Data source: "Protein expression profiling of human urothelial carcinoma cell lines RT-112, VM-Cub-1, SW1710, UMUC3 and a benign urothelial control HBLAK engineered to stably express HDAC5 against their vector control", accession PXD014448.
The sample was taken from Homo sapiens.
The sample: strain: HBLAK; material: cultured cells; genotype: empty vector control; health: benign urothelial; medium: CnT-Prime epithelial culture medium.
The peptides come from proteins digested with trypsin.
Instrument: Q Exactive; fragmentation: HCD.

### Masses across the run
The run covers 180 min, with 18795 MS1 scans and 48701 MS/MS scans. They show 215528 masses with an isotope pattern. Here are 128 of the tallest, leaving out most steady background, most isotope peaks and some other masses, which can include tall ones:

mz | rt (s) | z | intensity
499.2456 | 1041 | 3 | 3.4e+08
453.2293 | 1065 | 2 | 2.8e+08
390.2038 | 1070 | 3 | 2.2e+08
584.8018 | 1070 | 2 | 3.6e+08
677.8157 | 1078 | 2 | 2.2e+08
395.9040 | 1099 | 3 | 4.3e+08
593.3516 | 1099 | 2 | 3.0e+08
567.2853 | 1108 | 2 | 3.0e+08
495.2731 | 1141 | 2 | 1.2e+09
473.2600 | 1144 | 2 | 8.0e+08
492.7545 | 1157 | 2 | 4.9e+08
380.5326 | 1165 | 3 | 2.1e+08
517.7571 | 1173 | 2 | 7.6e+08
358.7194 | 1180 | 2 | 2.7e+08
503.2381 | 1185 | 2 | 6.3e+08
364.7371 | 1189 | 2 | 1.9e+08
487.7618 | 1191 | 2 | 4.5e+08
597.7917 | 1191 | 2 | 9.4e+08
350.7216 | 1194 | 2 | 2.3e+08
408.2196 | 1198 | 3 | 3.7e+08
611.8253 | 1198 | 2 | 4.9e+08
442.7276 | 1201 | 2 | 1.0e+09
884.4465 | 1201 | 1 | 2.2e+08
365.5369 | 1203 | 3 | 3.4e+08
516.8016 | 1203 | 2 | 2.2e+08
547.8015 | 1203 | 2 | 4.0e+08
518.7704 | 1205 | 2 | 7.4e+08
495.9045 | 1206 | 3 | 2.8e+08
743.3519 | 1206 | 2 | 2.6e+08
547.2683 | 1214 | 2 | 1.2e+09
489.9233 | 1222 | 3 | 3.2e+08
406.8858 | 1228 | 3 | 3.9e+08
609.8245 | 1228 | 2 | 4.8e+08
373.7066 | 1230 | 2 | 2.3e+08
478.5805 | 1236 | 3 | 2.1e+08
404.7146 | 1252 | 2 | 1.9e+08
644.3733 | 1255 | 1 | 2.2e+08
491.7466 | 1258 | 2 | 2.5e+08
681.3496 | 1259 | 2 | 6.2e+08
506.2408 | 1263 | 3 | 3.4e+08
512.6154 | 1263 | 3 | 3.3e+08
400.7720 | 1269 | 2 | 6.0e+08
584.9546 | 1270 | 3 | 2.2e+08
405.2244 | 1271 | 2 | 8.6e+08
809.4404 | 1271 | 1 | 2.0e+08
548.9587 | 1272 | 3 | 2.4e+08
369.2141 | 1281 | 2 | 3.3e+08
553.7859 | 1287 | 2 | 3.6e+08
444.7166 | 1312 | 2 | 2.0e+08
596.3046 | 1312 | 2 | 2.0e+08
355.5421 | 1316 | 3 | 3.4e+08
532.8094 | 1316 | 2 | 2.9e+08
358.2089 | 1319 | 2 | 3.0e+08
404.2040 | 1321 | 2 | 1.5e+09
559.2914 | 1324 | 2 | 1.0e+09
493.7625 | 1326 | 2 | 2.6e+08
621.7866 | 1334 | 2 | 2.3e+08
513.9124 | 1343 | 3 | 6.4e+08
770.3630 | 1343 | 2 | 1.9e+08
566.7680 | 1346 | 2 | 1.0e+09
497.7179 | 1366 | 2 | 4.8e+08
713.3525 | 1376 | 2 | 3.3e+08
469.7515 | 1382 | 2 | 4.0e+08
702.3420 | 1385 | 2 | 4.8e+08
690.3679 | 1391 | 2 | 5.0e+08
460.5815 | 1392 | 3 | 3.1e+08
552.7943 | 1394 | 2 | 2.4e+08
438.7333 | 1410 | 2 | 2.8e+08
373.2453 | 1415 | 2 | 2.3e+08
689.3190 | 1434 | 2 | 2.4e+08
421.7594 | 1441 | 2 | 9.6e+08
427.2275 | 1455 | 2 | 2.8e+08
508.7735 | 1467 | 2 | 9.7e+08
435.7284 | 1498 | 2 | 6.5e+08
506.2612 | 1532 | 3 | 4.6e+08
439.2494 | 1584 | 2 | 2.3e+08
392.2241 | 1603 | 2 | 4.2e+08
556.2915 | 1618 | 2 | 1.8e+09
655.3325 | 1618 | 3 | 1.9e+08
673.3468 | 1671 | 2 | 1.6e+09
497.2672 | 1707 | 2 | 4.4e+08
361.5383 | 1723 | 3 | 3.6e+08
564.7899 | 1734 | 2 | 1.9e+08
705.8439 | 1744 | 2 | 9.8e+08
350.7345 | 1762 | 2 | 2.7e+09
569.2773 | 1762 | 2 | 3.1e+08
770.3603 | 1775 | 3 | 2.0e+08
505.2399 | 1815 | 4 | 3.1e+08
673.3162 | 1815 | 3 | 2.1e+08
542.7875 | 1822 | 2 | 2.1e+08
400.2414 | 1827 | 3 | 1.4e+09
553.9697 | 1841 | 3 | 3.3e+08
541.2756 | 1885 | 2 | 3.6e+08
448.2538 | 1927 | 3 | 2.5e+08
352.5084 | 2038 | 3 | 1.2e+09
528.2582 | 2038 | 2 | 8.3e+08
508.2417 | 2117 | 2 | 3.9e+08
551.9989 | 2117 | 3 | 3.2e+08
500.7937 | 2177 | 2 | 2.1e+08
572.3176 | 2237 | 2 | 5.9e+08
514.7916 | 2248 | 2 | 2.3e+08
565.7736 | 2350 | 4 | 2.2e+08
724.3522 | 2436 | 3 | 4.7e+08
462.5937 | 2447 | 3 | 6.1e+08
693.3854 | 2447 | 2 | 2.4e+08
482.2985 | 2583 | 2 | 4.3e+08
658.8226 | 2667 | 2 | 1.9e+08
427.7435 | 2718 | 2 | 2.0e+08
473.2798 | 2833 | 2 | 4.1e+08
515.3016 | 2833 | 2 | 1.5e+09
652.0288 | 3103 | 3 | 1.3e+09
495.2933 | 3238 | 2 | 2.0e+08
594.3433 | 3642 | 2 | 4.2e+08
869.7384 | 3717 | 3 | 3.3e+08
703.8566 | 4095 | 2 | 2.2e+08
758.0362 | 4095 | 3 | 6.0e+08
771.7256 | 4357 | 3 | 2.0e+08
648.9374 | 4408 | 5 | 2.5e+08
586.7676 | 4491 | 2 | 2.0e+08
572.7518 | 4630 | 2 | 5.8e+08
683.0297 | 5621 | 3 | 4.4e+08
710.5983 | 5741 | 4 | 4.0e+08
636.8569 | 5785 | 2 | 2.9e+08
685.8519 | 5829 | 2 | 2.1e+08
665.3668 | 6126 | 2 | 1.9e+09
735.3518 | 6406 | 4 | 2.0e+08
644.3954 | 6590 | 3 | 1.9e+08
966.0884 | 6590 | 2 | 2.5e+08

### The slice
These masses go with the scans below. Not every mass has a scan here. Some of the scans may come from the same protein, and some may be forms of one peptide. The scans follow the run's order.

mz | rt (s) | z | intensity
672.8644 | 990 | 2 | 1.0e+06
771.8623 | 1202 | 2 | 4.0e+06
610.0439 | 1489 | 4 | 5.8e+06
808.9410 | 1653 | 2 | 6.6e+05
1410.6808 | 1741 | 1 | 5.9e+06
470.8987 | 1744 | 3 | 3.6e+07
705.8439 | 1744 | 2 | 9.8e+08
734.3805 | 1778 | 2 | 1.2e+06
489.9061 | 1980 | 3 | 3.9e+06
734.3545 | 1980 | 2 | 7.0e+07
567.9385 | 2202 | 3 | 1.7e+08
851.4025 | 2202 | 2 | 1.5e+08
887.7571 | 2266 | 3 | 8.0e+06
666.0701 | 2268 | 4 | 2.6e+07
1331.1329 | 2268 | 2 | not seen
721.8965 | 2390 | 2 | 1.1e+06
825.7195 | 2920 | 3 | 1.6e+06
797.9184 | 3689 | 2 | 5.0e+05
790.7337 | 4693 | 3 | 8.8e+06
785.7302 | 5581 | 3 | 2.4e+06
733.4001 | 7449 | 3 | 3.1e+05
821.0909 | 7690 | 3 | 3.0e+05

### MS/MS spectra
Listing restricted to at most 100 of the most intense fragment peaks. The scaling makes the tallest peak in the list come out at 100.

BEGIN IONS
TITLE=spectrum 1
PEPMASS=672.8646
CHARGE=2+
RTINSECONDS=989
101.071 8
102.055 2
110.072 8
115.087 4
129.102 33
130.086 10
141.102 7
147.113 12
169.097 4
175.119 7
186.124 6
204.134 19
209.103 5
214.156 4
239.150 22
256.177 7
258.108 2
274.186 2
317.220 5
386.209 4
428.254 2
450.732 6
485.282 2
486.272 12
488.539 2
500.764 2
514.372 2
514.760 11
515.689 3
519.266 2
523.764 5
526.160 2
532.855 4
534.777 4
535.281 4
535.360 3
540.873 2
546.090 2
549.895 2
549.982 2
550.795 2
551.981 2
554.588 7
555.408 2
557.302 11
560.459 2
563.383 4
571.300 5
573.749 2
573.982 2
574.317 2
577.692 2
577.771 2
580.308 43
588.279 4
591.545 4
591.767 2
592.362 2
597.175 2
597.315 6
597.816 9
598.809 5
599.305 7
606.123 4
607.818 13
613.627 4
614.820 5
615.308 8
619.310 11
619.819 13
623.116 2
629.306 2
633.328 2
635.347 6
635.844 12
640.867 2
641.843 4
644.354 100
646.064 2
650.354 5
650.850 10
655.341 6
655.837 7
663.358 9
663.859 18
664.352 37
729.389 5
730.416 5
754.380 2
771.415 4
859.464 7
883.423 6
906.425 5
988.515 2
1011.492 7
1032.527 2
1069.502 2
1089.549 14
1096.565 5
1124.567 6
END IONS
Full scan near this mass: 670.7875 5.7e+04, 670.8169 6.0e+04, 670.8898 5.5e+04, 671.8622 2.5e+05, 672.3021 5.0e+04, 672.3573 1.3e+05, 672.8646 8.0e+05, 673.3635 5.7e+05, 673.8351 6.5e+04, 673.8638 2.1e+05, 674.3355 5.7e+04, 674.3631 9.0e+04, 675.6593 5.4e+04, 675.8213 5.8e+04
Annotation: nothing assigned
Best hit: unknown

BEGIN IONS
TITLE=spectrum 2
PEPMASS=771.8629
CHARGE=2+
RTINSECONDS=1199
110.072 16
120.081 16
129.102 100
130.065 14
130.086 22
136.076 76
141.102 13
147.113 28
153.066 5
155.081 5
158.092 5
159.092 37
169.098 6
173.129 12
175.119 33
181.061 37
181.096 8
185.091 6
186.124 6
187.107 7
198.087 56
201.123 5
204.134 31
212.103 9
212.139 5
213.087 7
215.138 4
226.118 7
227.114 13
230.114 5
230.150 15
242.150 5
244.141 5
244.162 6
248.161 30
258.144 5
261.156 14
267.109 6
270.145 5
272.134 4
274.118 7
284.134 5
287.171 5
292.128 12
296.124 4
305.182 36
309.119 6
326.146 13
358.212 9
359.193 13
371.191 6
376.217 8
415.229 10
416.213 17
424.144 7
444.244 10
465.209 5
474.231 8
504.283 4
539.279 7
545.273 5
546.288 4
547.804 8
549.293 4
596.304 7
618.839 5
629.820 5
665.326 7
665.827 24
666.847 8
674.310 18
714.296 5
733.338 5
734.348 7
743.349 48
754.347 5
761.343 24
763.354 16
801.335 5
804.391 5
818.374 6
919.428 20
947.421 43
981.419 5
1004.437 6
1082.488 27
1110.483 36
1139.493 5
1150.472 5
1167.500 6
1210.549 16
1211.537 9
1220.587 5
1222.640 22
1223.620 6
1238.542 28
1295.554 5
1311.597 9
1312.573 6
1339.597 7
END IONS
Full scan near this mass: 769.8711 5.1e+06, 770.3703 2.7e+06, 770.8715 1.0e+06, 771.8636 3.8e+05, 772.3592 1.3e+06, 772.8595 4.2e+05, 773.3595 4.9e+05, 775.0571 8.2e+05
Annotation: 136.076 (imm(Y)), 159.092 (imm(W)), 186.124 (y1-H2O), 187.107 (y1-NH3), 204.134 (y1), 227.114 (b2-NH3), 244.141 (b2), 287.171 (y2-H2O), 305.182 (y2), 415.229 (y3-H2O), 416.213 (y3-NH3), 465.209 (b8-H2O++), 474.231 (b4), 545.273 (b5), 596.304 (y4), 674.310 (b6), 761.343 (b7), 763.354 (prec-NH3++), 919.428 (a8), 947.421 (b8), 1082.488 (a9), 1110.483 (b9), 1210.549 (a10), 1238.542 (b10), 1311.597 (a11), 1339.597 (b11)
Best hit: SRTEAESWYQTK[Carbamidomethyl] - moderate, 70%

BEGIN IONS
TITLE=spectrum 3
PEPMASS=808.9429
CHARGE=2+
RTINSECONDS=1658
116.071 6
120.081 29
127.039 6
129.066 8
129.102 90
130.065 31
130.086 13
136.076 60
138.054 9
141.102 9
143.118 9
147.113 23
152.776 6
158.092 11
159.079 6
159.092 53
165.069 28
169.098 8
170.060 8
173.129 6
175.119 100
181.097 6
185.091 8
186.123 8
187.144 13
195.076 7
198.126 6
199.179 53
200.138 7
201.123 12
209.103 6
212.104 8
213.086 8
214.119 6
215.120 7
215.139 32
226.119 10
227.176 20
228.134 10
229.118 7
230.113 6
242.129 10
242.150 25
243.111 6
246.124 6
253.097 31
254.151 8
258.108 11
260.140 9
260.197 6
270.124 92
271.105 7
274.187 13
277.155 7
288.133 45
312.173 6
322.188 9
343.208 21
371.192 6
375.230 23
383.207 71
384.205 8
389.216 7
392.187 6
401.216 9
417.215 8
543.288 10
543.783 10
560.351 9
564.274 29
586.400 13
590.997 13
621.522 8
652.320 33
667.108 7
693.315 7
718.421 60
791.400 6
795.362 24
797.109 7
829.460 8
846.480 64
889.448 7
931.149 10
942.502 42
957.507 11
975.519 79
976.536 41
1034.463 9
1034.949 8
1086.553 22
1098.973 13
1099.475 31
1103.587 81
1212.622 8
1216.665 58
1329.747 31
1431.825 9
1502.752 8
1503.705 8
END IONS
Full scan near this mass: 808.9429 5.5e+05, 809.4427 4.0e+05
Annotation: 158.092 (y1-NH3), 159.092 (imm(W)), 173.129 (internal TV-CO), 175.119 (y1), 187.144 (internal TL-CO), 199.179 (internal LL-CO), 201.123 (internal TV), 215.139 (internal TL), 227.176 (internal LL), 230.113 (internal QE-CO), 242.150 (internal LQ), 258.108 (internal QE), 260.140 (a2), 270.124 (b2-H2O), 274.187 (y2), 288.133 (b2), 371.192 (internal LQE), 375.230 (y3), 383.207 (b3-H2O), 401.216 (b3), 543.288 (y9-H2O++), 543.783 (y9-NH3++), 560.351 (y4), 718.421 (y6), 829.460 (y7-NH3), 846.480 (y7), 957.507 (y8-H2O), 975.519 (y8), 1086.553 (y9-NH3), 1103.587 (y9), 1216.665 (y10), 1329.747 (y11)
Best hit: WTLLQEQGTK[Carbamidomethyl]TVR - high, 90%

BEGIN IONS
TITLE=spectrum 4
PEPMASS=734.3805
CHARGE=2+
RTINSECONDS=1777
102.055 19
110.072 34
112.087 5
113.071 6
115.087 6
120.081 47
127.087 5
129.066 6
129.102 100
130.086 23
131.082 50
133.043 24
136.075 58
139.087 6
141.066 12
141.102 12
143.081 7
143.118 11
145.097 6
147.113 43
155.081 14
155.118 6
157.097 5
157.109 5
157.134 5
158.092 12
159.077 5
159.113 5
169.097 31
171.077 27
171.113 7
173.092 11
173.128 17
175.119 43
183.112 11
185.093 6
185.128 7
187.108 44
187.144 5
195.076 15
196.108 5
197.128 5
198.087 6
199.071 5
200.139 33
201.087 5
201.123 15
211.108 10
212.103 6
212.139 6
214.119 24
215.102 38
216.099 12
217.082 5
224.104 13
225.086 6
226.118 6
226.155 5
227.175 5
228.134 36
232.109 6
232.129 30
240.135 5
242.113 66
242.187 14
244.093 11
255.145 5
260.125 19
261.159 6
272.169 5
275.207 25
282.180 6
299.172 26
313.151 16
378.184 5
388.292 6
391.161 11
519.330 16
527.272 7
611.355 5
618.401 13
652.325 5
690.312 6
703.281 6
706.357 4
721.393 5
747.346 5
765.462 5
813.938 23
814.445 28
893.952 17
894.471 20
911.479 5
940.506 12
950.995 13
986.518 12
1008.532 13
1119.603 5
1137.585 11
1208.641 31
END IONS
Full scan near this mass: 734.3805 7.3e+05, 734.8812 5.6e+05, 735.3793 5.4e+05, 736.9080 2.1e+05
Annotation: 102.055 (imm(E)), 120.081 (imm(F)), 129.102 (y1-H2O), 130.086 (y1-NH3), 131.082 (a1), 147.113 (y1), 159.077 (b1), 232.129 (a2), 242.113 (b2-H2O), 260.125 (b2), 275.207 (y2), 313.151 (b3-H2O), 378.184 (internal FVM), 388.292 (y3), 391.161 (internal NEF), 519.330 (y4), 618.401 (y5), 652.325 (b11-H2O++), 703.281 (b6), 765.462 (y6), 1119.603 (y9-H2O), 1137.585 (y9), 1208.641 (y10)
Best hit: [Carbamidomethyl]-TTAENEFVMLKK - high, 85%

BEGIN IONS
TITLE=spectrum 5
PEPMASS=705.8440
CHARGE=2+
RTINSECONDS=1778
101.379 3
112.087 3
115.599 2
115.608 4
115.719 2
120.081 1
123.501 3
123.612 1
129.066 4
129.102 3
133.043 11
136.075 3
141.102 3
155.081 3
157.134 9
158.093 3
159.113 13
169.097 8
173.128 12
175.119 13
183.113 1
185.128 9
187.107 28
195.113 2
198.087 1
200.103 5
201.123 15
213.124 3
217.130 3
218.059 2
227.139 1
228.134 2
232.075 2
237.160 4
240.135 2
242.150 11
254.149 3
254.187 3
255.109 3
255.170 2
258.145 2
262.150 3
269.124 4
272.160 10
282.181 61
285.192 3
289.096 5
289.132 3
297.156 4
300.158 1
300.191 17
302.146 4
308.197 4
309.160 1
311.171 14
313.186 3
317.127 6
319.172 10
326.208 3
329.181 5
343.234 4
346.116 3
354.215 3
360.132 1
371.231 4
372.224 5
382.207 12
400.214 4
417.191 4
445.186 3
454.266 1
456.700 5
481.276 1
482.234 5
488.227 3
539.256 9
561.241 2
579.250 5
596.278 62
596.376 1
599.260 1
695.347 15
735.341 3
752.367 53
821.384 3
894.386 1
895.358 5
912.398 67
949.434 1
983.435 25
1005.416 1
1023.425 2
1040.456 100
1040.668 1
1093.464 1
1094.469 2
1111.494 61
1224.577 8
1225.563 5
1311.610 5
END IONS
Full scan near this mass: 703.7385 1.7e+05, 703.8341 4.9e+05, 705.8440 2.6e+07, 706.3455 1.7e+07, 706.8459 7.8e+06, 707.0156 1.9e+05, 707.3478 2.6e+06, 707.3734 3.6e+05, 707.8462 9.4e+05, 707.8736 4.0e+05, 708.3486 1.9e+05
Annotation: 112.087 (imm(R-NH3)), 129.066 (internal AG), 133.043 (imm(C(cam))), 136.075 (imm(Y)), 157.134 (internal LA-CO), 158.093 (y1-NH3), 159.113 (a2), 169.097 (b2-H2O), 173.128 (internal SL-CO), 175.119 (y1), 183.113 (internal SL-H2O), 185.128 (internal LA), 187.107 (b2), 200.103 (internal AGA), 201.123 (internal SL), 218.059 (internal C[Carbamidomethyl]G), 232.075 (internal AC[Carbamidomethyl]), 242.150 (internal LAG), 254.149 (internal SLA-H2O), 262.150 (y2), 272.160 (internal SLA), 282.181 (b3-H2O), 289.096 (internal GAC[Carbamidomethyl]), 300.191 (b3), 302.146 (y3-NH3), 313.186 (internal LAGA), 317.127 (internal C[Carbamidomethyl]GV), 319.172 (y3), 329.181 (internal SLAG), 343.234 (a4), 346.116 (internal GAC[Carbamidomethyl]G), 360.132 (internal AGAC[Carbamidomethyl]), 371.231 (b4), 456.700 (y9++), 481.276 (b6-H2O), 482.234 (y4), 539.256 (y5), 579.250 (y6-NH3), 596.278 (y6), 695.347 (y7), 735.341 (y8-NH3), 752.367 (y8), 894.386 (y9-H2O), 912.398 (y9), 983.435 (y10), 1023.425 (y11-NH3), 1040.456 (y11), 1094.469 (y12-NH3), 1111.494 (y12), 1224.577 (y13), 1311.610 (y14)
Best hit: VSLAGAC[Carbamidomethyl]GVGGYGSR - very high, 99%

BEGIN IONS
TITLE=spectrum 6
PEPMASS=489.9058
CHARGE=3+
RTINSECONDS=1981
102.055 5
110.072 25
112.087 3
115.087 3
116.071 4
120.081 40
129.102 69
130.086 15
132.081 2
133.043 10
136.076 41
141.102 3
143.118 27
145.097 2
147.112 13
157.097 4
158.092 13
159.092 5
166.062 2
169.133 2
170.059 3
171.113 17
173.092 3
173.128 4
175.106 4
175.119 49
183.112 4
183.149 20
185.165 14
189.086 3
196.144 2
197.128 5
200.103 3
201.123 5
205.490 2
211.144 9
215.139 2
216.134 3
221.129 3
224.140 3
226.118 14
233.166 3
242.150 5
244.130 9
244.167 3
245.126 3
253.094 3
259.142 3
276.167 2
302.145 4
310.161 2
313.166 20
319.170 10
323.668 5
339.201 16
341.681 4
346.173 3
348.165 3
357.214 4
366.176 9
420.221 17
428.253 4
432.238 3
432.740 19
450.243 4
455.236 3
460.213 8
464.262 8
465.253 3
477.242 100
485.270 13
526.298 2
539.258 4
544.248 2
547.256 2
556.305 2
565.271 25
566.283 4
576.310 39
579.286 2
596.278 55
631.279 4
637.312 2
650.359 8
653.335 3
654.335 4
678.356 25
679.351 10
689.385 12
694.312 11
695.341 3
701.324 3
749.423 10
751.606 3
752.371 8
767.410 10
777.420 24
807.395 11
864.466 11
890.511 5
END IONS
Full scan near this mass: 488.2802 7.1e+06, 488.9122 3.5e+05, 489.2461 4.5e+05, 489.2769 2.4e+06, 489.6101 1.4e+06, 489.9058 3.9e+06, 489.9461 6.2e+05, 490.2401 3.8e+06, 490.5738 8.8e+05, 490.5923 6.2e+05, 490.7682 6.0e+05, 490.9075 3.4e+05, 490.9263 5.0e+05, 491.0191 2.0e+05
Compared with scan 5, this peptide measures about 57.02 Da heavier. Recurring here: that scan's y1, y3, y5, y6, y7 and y8. Moved by the same mass: that scan's b2 to 244.130, b3 to 357.214, b4 to 428.253.
Annotation: 112.087 (imm(R-NH3)), 129.102 (a1), 133.043 (imm(C(cam))), 136.076 (imm(Y)), 157.097 (b1), 158.092 (y1-NH3), 175.119 (y1), 200.103 (internal AGA), 216.134 (a2), 226.118 (b2-H2O), 242.150 (internal LAG), 244.130 (b2), 245.126 (y2-NH3), 302.145 (y3-NH3), 319.170 (y3), 339.201 (b3-H2O), 357.214 (b3), 428.253 (b4), 485.270 (b5), 539.258 (y5), 547.256 (y12-H2O++), 556.305 (b6), 596.278 (y6), 695.341 (y7), 752.371 (y8)
Best hit: [Carbamidomethyl]-VSLAGAC[Carbamidomethyl]GVGGYGSR - high, 90%

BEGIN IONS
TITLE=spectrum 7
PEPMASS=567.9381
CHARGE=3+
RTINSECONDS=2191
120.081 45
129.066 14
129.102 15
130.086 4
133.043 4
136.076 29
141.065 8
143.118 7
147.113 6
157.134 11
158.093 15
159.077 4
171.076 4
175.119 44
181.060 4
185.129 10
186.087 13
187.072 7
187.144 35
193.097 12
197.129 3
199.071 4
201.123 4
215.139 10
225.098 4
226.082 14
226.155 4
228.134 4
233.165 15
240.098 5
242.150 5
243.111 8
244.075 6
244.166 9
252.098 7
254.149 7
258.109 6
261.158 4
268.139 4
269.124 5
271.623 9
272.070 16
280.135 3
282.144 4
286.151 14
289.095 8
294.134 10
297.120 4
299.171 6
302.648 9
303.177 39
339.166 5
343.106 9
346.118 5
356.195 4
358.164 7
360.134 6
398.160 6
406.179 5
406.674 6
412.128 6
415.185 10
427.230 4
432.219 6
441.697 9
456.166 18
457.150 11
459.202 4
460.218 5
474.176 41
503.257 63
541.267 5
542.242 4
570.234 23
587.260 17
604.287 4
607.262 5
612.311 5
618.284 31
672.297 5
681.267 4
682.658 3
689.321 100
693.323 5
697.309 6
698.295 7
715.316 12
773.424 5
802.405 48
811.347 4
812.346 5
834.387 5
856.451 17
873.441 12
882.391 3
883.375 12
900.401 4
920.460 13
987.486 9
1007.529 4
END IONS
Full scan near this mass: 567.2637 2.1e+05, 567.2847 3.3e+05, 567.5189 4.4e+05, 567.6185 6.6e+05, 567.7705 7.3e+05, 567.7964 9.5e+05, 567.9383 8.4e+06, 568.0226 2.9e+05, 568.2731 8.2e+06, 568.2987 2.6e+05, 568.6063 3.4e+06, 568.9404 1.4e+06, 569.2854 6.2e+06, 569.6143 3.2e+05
Annotation: 133.043 (imm(C(cam))), 157.134 (internal AI-CO), 158.093 (y1-NH3), 159.077 (internal AD-CO), 175.119 (y1), 185.129 (internal AI), 186.087 (internal AN), 187.072 (internal AD), 228.134 (internal NL), 240.098 (internal EQ-H2O), 242.150 (internal LQ), 243.111 (internal QN), 258.109 (internal EQ), 272.070 (b2-NH3), 286.151 (y2-NH3), 289.095 (b2), 299.171 (internal ANL), 303.177 (y2), 343.106 (b3-NH3), 346.118 (internal C[Carbamidomethyl]AN), 356.195 (internal NLQ), 360.134 (b3), 427.230 (internal ANLQ), 432.219 (y3), 456.166 (b4-H2O), 457.150 (b4-NH3), 459.202 (internal C[Carbamidomethyl]ANL), 474.176 (b4), 503.257 (y4), 570.234 (b5-NH3), 587.260 (b5), 618.284 (y5), 672.297 (y6-NH3), 689.321 (y6), 697.309 (b6-H2O), 698.295 (b6-NH3), 715.316 (b6), 802.405 (y7), 811.347 (b7-H2O), 873.441 (y8), 882.391 (b8-H2O), 883.375 (b8-NH3), 900.401 (b8), 987.486 (y9)
Best hit: QC[Carbamidomethyl]ANLQNAIADAEQR - very high, 99%

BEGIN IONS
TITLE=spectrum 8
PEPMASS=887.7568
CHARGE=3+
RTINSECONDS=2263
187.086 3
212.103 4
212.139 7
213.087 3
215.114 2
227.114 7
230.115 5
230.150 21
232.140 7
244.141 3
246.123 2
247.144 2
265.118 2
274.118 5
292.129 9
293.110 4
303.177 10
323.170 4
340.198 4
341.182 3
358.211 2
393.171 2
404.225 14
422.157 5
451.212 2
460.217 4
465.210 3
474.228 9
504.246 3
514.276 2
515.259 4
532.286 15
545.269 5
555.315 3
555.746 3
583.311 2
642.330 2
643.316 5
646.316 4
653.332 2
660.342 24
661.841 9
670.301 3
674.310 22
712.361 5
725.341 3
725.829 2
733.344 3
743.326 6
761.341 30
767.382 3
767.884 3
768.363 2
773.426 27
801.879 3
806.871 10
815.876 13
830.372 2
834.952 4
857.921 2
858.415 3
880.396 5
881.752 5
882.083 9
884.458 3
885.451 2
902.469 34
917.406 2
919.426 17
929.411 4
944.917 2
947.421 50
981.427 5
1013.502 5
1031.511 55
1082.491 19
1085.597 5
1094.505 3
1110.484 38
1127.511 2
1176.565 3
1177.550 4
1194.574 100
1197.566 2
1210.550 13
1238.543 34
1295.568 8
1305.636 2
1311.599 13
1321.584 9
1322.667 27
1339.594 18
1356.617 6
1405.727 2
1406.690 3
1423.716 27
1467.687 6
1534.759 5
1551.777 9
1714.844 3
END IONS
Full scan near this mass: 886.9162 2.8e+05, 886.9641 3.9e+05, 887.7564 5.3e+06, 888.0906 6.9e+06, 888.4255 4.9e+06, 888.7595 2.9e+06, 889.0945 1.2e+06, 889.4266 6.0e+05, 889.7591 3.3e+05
Annotation: 212.103 (internal QT-H2O), 212.139 (internal TK-H2O), 215.114 (y2-NH3), 227.114 (b2-NH3), 230.115 (internal QT), 230.150 (internal TK), 232.140 (y2), 244.141 (b2), 246.123 (internal SW-CO), 274.118 (internal SW), 292.129 (internal YQ), 303.177 (y3), 340.198 (internal QTK-H2O), 358.211 (internal QTK), 404.225 (y4), 422.157 (internal YEE), 465.210 (b8-H2O++), 474.228 (b4), 514.276 (y5-H2O), 515.259 (y5-NH3), 532.286 (y5), 545.269 (b5), 555.746 (b9++), 642.330 (y6-H2O), 643.316 (y6-NH3), 646.316 (a6), 660.342 (y6), 661.841 (y11++), 670.301 (b11++), 674.310 (b6), 712.361 (y12++), 725.341 (b12-H2O++), 725.829 (b12-NH3++), 733.344 (a7), 743.326 (b7-H2O), 761.341 (b7), 767.382 (y13-H2O++), 767.884 (y13-NH3++), 773.426 (y7), 806.871 (b13-H2O++), 815.876 (b13++), 857.921 (y14++), 858.415 (y14++ 13C), 880.396 (b14++), 881.752 (prec-H2O+++), 882.083 (prec-NH3+++), 884.458 (y8-H2O), 902.469 (y8), 919.426 (a8), 929.411 (b8-H2O), 944.917 (b15++), 947.421 (b8), 1013.502 (y9-H2O), 1031.511 (y9), 1082.491 (a9), 1110.484 (b9), 1176.565 (y10-H2O), 1177.550 (y10-NH3), 1194.574 (y10), 1210.550 (a10), 1238.543 (b10), 1305.636 (y11-NH3), 1311.599 (a11), 1321.584 (b11-H2O), 1322.667 (y11), 1339.594 (b11), 1406.690 (y12-NH3), 1423.716 (y12), 1467.687 (b12), 1534.759 (y13-NH3), 1551.777 (y13), 1714.844 (y14)
Best hit: SRTEAESWYQTKYEELQQTAGR - very high, 99%

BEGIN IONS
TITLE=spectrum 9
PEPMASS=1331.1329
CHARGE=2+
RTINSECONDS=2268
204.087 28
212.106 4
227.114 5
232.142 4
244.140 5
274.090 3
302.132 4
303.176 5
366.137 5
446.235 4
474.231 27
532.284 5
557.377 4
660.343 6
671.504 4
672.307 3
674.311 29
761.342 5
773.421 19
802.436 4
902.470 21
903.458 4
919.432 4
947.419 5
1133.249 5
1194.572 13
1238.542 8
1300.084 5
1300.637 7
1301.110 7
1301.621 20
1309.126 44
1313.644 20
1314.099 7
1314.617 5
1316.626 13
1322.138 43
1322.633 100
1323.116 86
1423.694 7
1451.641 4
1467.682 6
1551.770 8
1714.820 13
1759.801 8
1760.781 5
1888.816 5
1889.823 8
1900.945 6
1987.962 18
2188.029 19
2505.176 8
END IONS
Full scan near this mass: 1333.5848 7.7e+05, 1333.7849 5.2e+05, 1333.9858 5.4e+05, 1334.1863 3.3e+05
Same neutral mass as scan 8, at another charge and at about the same time. Recurring here: scan 8's y5, y6, y7, y8, y10, y12, y13 and y14.
Annotation: 227.114 (b2-NH3), 232.142 (y2), 244.140 (b2), 302.132 (internal TEA), 303.176 (y3), 446.235 (a4), 474.231 (b4), 532.284 (y5), 660.343 (y6), 674.311 (b6), 761.342 (b7), 773.421 (y7), 902.470 (y8), 919.432 (a8), 947.419 (b8), 1194.572 (y10), 1238.542 (b10), 1322.138 (prec-H2O++), 1322.633 (prec-NH3++), 1423.694 (y12), 1467.682 (b12), 1551.770 (y13), 1714.820 (y14), 1759.801 (b14), 1888.816 (b15), 1889.823 (b15 13C), 1900.945 (y15), 1987.962 (y16), 2188.029 (y18)
Best hit: SRTEAESWYQTKYEELQQTAGR - very high, 99%

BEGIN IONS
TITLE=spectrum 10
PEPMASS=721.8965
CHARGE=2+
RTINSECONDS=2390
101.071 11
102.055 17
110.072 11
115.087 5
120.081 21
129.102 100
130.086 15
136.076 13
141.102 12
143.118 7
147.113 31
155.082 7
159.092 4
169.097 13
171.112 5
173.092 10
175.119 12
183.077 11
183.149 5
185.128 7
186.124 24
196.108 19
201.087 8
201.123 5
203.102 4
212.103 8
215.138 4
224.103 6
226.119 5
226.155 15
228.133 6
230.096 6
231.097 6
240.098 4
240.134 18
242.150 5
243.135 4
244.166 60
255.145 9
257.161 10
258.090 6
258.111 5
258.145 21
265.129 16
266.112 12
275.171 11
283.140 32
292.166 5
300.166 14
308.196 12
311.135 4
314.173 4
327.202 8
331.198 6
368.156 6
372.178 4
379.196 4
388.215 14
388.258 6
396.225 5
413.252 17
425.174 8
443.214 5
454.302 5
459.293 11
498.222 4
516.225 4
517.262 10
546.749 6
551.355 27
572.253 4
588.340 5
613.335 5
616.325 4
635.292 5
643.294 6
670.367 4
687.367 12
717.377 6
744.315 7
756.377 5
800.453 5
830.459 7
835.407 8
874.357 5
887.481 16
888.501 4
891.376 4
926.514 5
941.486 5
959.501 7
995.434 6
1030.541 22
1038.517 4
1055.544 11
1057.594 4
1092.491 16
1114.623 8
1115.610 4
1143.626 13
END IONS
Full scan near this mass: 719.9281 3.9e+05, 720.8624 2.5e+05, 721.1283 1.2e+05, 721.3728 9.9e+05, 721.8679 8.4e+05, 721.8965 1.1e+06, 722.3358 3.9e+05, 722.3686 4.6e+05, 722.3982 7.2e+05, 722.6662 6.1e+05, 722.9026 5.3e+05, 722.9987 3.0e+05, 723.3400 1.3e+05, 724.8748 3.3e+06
Annotation: 101.071 (imm(Q)), 102.055 (imm(E)), 129.102 (y1-H2O), 130.086 (y1-NH3), 147.113 (y1), 257.161 (y2-H2O), 258.145 (y2-NH3), 275.171 (y2), 283.140 (b2-NH3), 300.166 (b2), 314.173 (internal LAE), 372.178 (internal ELE), 388.258 (y3), 396.225 (b3-NH3), 413.252 (b3), 443.214 (internal AELE), 459.293 (y4), 588.340 (y5), 613.335 (b5), 717.377 (y6), 830.459 (y7), 941.486 (y8-H2O), 959.501 (y8), 1030.541 (y9), 1038.517 (b9-NH3), 1055.544 (b9), 1143.626 (y10)
Best hit: [Carbamidomethyl]-NKLAELEEALQK - moderate, 65%; NK[Carbamidomethyl]LAELEEALQK - very low, 5%
The fragments leave the site open.

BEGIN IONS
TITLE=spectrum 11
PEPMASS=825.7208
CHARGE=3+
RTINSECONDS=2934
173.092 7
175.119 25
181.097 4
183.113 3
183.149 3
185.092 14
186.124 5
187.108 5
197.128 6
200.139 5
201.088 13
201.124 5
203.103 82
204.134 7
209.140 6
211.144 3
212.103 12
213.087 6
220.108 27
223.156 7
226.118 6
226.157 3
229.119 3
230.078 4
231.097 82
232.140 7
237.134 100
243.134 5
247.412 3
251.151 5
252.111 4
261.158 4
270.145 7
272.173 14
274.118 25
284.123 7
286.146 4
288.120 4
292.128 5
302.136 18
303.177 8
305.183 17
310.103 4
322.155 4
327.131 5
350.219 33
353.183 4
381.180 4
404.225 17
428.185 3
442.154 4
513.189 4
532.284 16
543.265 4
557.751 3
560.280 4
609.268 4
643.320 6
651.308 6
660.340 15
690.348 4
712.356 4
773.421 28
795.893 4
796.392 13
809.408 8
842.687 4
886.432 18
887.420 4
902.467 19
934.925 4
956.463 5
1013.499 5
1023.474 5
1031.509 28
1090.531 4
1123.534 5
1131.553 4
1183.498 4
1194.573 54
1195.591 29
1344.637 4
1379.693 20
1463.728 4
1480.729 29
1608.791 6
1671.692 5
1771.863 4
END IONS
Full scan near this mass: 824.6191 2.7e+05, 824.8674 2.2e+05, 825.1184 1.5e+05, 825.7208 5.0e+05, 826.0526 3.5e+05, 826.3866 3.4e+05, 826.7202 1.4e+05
Against scan 8, this peptide measures about 186.11 Da lighter. The peaks in common include that scan's y3, y4, y5, y6, y7, y8, y9 and y10.
Annotation: 173.092 (internal TA), 175.119 (y1), 201.088 (internal EA), 203.103 (a2), 213.087 (b2-H2O), 231.097 (b2), 232.140 (y2), 243.134 (internal EL), 274.118 (internal SW), 284.123 (b3-H2O), 288.120 (internal AES), 292.128 (internal YQ), 302.136 (b3), 303.177 (y3), 404.225 (y4), 532.284 (y5), 643.320 (y6-NH3), 660.340 (y6), 690.348 (y11++), 773.421 (y7), 795.893 (y13-H2O++), 796.392 (y13-NH3++), 886.432 (y14++), 902.467 (y8), 1013.499 (y9-H2O), 1031.509 (y9), 1194.573 (y10), 1379.693 (y11), 1480.729 (y12), 1608.791 (y13), 1771.863 (y14)
Best hit: TEAESWYQTK[Carbamidomethyl]YEELQQTAGR - high, 90%

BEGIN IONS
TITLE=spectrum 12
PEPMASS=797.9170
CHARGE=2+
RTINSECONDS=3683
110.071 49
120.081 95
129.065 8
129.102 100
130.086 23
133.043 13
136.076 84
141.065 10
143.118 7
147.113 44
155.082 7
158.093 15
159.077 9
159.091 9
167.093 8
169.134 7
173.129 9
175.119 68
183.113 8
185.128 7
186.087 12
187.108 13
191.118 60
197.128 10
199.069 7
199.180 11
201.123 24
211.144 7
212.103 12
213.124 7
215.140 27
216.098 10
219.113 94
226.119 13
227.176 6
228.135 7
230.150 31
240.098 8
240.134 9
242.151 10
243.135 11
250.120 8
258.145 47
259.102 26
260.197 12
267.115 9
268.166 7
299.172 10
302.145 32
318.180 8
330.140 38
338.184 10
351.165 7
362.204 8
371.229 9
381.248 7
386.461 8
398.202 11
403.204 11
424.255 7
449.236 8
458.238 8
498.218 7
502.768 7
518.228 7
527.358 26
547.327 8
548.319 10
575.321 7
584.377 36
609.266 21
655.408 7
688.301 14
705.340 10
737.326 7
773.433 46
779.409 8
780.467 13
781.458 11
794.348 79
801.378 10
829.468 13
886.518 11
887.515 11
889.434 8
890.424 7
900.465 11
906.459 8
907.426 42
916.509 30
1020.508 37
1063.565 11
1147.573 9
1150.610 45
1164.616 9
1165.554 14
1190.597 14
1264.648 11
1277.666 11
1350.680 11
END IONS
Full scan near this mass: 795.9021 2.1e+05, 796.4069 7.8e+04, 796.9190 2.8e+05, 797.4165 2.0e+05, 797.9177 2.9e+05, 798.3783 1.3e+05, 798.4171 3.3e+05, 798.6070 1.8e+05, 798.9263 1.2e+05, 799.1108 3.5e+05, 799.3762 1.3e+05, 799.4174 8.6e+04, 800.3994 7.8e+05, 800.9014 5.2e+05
Annotation: 120.081 (imm(F)), 129.102 (y1-H2O), 130.086 (y1-NH3), 133.043 (imm(C(cam))), 147.113 (y1), 191.118 (a2), 219.113 (b2), 258.145 (y2-NH3), 299.172 (internal IGQ), 318.180 (b3), 362.204 (y3), 371.229 (internal SGLL), 449.236 (y4), 547.327 (a6), 575.321 (b6), 609.266 (y5), 737.326 (y6), 794.348 (y7), 889.434 (y8-H2O), 907.426 (y8), 1020.508 (y9), 1277.666 (y12)
Best hit: AFVSGLLIGQC[Carbamidomethyl]SSQK - very high, 99%

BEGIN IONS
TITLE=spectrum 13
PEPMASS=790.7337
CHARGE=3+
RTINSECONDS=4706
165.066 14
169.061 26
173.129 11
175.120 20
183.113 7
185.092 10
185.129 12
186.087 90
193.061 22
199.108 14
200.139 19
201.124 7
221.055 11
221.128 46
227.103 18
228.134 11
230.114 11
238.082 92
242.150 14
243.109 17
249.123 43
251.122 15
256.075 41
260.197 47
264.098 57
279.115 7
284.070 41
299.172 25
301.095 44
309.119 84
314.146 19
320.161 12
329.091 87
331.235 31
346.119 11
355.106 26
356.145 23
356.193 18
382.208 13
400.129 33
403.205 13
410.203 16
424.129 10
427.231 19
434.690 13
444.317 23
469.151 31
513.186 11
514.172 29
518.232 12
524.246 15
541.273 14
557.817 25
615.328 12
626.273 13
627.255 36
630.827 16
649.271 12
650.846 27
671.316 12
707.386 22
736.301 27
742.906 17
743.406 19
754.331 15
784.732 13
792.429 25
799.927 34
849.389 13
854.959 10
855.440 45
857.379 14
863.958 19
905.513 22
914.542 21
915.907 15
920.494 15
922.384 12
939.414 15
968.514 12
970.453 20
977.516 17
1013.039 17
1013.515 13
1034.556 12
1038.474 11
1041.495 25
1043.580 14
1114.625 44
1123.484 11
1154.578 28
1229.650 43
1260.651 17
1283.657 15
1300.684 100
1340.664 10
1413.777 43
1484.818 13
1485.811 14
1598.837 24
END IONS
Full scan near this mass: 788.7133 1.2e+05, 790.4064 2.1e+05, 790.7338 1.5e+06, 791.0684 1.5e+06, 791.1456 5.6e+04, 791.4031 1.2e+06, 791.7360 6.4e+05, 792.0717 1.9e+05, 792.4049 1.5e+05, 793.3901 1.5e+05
Annotation: nothing assigned
Best hit: not identified

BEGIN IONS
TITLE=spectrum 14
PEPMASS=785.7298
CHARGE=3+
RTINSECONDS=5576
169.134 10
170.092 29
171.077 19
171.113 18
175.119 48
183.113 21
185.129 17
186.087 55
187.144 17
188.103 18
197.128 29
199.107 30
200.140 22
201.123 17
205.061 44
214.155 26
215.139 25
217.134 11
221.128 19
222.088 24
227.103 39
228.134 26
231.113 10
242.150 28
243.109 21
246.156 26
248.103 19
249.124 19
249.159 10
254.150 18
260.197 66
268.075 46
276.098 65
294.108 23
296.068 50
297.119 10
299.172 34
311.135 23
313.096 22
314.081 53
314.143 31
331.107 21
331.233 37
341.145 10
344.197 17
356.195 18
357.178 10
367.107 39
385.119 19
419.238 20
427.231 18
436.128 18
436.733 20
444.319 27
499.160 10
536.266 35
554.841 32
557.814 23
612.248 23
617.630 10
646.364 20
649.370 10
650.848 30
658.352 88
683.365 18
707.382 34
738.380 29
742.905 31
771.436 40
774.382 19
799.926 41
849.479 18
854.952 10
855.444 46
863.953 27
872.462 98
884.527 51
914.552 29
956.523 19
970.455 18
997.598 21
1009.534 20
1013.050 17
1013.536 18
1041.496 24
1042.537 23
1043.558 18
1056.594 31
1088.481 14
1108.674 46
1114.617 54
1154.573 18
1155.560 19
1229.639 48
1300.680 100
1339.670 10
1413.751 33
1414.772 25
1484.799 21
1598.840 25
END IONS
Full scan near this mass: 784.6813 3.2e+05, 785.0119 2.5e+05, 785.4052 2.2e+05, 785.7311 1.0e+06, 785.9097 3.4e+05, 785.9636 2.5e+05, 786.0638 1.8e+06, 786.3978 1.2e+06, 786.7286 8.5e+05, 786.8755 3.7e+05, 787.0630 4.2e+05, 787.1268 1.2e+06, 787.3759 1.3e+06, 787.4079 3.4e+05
Annotation: 171.077 (b1), 260.197 (y2), 299.172 (internal ANL), 313.096 (b2-H2O), 314.081 (b2-NH3), 314.143 (internal QNA), 331.107 (b2), 331.233 (y3), 356.195 (internal NLQ), 385.119 (b3-NH3), 427.231 (internal ANLQ), 444.319 (y4), 499.160 (b4-NH3), 557.814 (y10++), 612.248 (b5-NH3), 650.848 (y12++), 707.382 (y13++), 742.905 (y14++), 799.926 (y15++), 854.952 (y16-H2O++), 855.444 (y16-NH3++), 863.953 (y16++), 914.552 (y8), 1013.050 (y19++), 1114.617 (y10), 1229.639 (y11), 1300.680 (y12), 1413.751 (y13), 1484.799 (y14), 1598.840 (y15)
Best hit: [Acetyl]-QC[Carbamidomethyl]ANLQNAIADAEQRGELALK - moderate, 65%

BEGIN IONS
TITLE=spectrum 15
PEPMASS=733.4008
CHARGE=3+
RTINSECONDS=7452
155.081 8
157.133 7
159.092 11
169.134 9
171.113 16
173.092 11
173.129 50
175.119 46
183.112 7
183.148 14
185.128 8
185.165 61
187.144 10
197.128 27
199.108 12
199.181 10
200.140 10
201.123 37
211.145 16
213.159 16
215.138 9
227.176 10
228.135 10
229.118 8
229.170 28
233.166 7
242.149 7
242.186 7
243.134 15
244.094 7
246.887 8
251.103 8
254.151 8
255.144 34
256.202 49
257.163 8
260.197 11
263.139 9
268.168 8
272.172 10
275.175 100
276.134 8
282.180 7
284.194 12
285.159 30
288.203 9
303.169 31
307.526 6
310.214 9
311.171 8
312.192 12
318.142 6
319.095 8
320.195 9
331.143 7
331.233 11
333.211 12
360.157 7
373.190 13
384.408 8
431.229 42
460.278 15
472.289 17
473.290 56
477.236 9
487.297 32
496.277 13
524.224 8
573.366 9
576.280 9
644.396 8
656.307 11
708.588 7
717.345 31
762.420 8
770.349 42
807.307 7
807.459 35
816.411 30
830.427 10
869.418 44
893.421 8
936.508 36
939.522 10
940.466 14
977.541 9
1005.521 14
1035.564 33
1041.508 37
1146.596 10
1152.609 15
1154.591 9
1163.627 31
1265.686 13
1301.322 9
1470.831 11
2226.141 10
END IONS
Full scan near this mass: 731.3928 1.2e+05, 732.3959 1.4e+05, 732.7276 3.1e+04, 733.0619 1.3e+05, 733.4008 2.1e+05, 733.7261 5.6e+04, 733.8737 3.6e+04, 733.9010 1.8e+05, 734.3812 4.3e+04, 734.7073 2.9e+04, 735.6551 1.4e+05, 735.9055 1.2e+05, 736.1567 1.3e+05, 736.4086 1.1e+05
Annotation: 185.165 (a2), 213.159 (b2), 256.202 (a3), 284.194 (b3), 331.143 (internal VAC[Carbamidomethyl]), 333.211 (y3), 373.190 (internal LC[Carbamidomethyl]V), 496.277 (y4), 656.307 (y5), 717.345 (b6), 770.349 (y6), 816.411 (b7), 869.418 (y7), 940.466 (y8), 1041.508 (y9), 1154.591 (y10)
Best hit: LVAC[Carbamidomethyl]LC[Carbamidomethyl]VLLLTAVNC[Carbamidomethyl]YSVK at M+2 - high, 90%

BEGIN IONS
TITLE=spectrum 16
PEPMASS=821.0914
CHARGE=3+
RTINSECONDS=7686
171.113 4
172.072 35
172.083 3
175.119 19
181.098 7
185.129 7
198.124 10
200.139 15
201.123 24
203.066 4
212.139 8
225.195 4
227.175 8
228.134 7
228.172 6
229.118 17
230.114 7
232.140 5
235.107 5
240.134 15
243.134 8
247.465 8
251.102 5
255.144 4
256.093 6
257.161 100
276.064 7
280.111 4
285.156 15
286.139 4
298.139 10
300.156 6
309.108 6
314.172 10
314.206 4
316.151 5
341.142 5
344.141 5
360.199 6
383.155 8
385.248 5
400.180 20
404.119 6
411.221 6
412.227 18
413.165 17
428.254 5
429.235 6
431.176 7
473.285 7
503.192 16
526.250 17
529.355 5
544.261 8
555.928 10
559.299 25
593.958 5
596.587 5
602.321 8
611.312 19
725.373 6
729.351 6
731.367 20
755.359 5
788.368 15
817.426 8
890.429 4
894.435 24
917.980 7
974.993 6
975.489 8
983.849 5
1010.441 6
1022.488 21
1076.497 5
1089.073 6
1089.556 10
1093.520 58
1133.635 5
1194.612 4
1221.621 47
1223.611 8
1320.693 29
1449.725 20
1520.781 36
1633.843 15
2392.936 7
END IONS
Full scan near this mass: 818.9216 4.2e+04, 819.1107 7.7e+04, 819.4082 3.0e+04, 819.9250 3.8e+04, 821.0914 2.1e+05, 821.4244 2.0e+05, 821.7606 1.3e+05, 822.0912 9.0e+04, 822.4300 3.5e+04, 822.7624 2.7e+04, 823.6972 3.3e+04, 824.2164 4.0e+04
Annotation: 172.072 (b1), 175.119 (y1), 185.129 (internal IA), 200.139 (internal KA), 201.123 (internal SI), 203.066 (internal DS), 227.175 (internal II), 228.172 (internal VK), 229.118 (internal LD), 243.134 (internal EI), 257.161 (a2), 285.156 (b2), 298.139 (internal LDS-H2O), 300.156 (internal AEV), 314.172 (internal IAE), 314.206 (internal SII), 316.151 (internal LDS), 360.199 (y3), 383.155 (b3-NH3), 400.180 (b3), 428.254 (internal AEVK), 429.235 (internal LDSI), 431.176 (internal DLDS), 473.285 (y4), 602.321 (y5), 611.312 (y10++), 725.373 (y12++), 731.367 (y6), 817.426 (y14++), 894.435 (y7), 974.993 (y17++), 975.489 (y17++ 13C), 1022.488 (y8), 1076.497 (y9-NH3), 1089.073 (y19++), 1093.520 (y9), 1221.621 (y10), 1223.611 (b11-NH3), 1320.693 (y11), 1449.725 (y12), 1520.781 (y13), 1633.843 (y14)
Best hit: [Carbamidomethyl]-NLDLDSIIAEVKAQYEEIANR - high, 85%

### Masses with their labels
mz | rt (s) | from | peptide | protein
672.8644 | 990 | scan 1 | no label | -
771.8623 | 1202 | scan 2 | SRTEAESWYQTK[Carbamidomethyl] (uncertain) | KRT5 (or a close relative), a contaminant, if the peptide is right
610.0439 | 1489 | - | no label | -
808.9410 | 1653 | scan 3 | WTLLQEQGTK[Carbamidomethyl]TVR | KRT5 (or a close relative), a contaminant
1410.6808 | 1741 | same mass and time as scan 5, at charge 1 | VSLAGAC[Carbamidomethyl]GVGGYGSR | KRT5 (or a close relative), a contaminant
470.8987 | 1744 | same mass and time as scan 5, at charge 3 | VSLAGAC[Carbamidomethyl]GVGGYGSR | KRT5 (or a close relative), a contaminant
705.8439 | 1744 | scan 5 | VSLAGAC[Carbamidomethyl]GVGGYGSR | KRT5 (or a close relative), a contaminant
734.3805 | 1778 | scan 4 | [Carbamidomethyl]-TTAENEFVMLKK | KRT5 (or a close relative), a contaminant
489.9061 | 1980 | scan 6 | [Carbamidomethyl]-VSLAGAC[Carbamidomethyl]GVGGYGSR | KRT5 (or a close relative), a contaminant
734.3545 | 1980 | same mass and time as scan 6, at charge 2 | [Carbamidomethyl]-VSLAGAC[Carbamidomethyl]GVGGYGSR | KRT5 (or a close relative), a contaminant
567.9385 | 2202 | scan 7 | QC[Carbamidomethyl]ANLQNAIADAEQR | KRT5 (or a close relative), a contaminant
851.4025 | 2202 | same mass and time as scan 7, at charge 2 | QC[Carbamidomethyl]ANLQNAIADAEQR | KRT5 (or a close relative), a contaminant
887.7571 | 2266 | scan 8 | SRTEAESWYQTKYEELQQTAGR | KRT5 (or a close relative), a contaminant
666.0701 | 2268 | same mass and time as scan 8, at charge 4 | SRTEAESWYQTKYEELQQTAGR | KRT5 (or a close relative), a contaminant
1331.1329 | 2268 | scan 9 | SRTEAESWYQTKYEELQQTAGR | KRT5 (or a close relative), a contaminant
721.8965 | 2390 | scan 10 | [Carbamidomethyl]-NKLAELEEALQK (uncertain) | KRT5 (or a close relative), a contaminant, if the peptide is right
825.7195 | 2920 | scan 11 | TEAESWYQTK[Carbamidomethyl]YEELQQTAGR | KRT5 (or a close relative), a contaminant
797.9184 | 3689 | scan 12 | AFVSGLLIGQC[Carbamidomethyl]SSQK | ODR4
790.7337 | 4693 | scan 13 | no label | -
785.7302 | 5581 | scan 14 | [Acetyl]-QC[Carbamidomethyl]ANLQNAIADAEQRGELALK (uncertain) | KRT5 (or a close relative), a contaminant, if the peptide is right
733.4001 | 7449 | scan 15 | LVAC[Carbamidomethyl]LC[Carbamidomethyl]VLLLTAVNC[Carbamidomethyl]YSVK at M+2 | SLC7A5
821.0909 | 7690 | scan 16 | [Carbamidomethyl]-NLDLDSIIAEVKAQYEEIANR | KRT5 (or a close relative), a contaminant

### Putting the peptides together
- Scans 3, 4, 5, 6, 7, 8, 9, 11 and 16: 7 peptides of Keratin, type II cytoskeletal 5 (KRT5, P13647), a common contaminant. These scans cover residues 49-63, 200-212, 266-277, 332-374 and 406-420 of its 590 residues. 1 of the peptides could also come from a close relative. Scans 2, 10 and 14 may belong here too.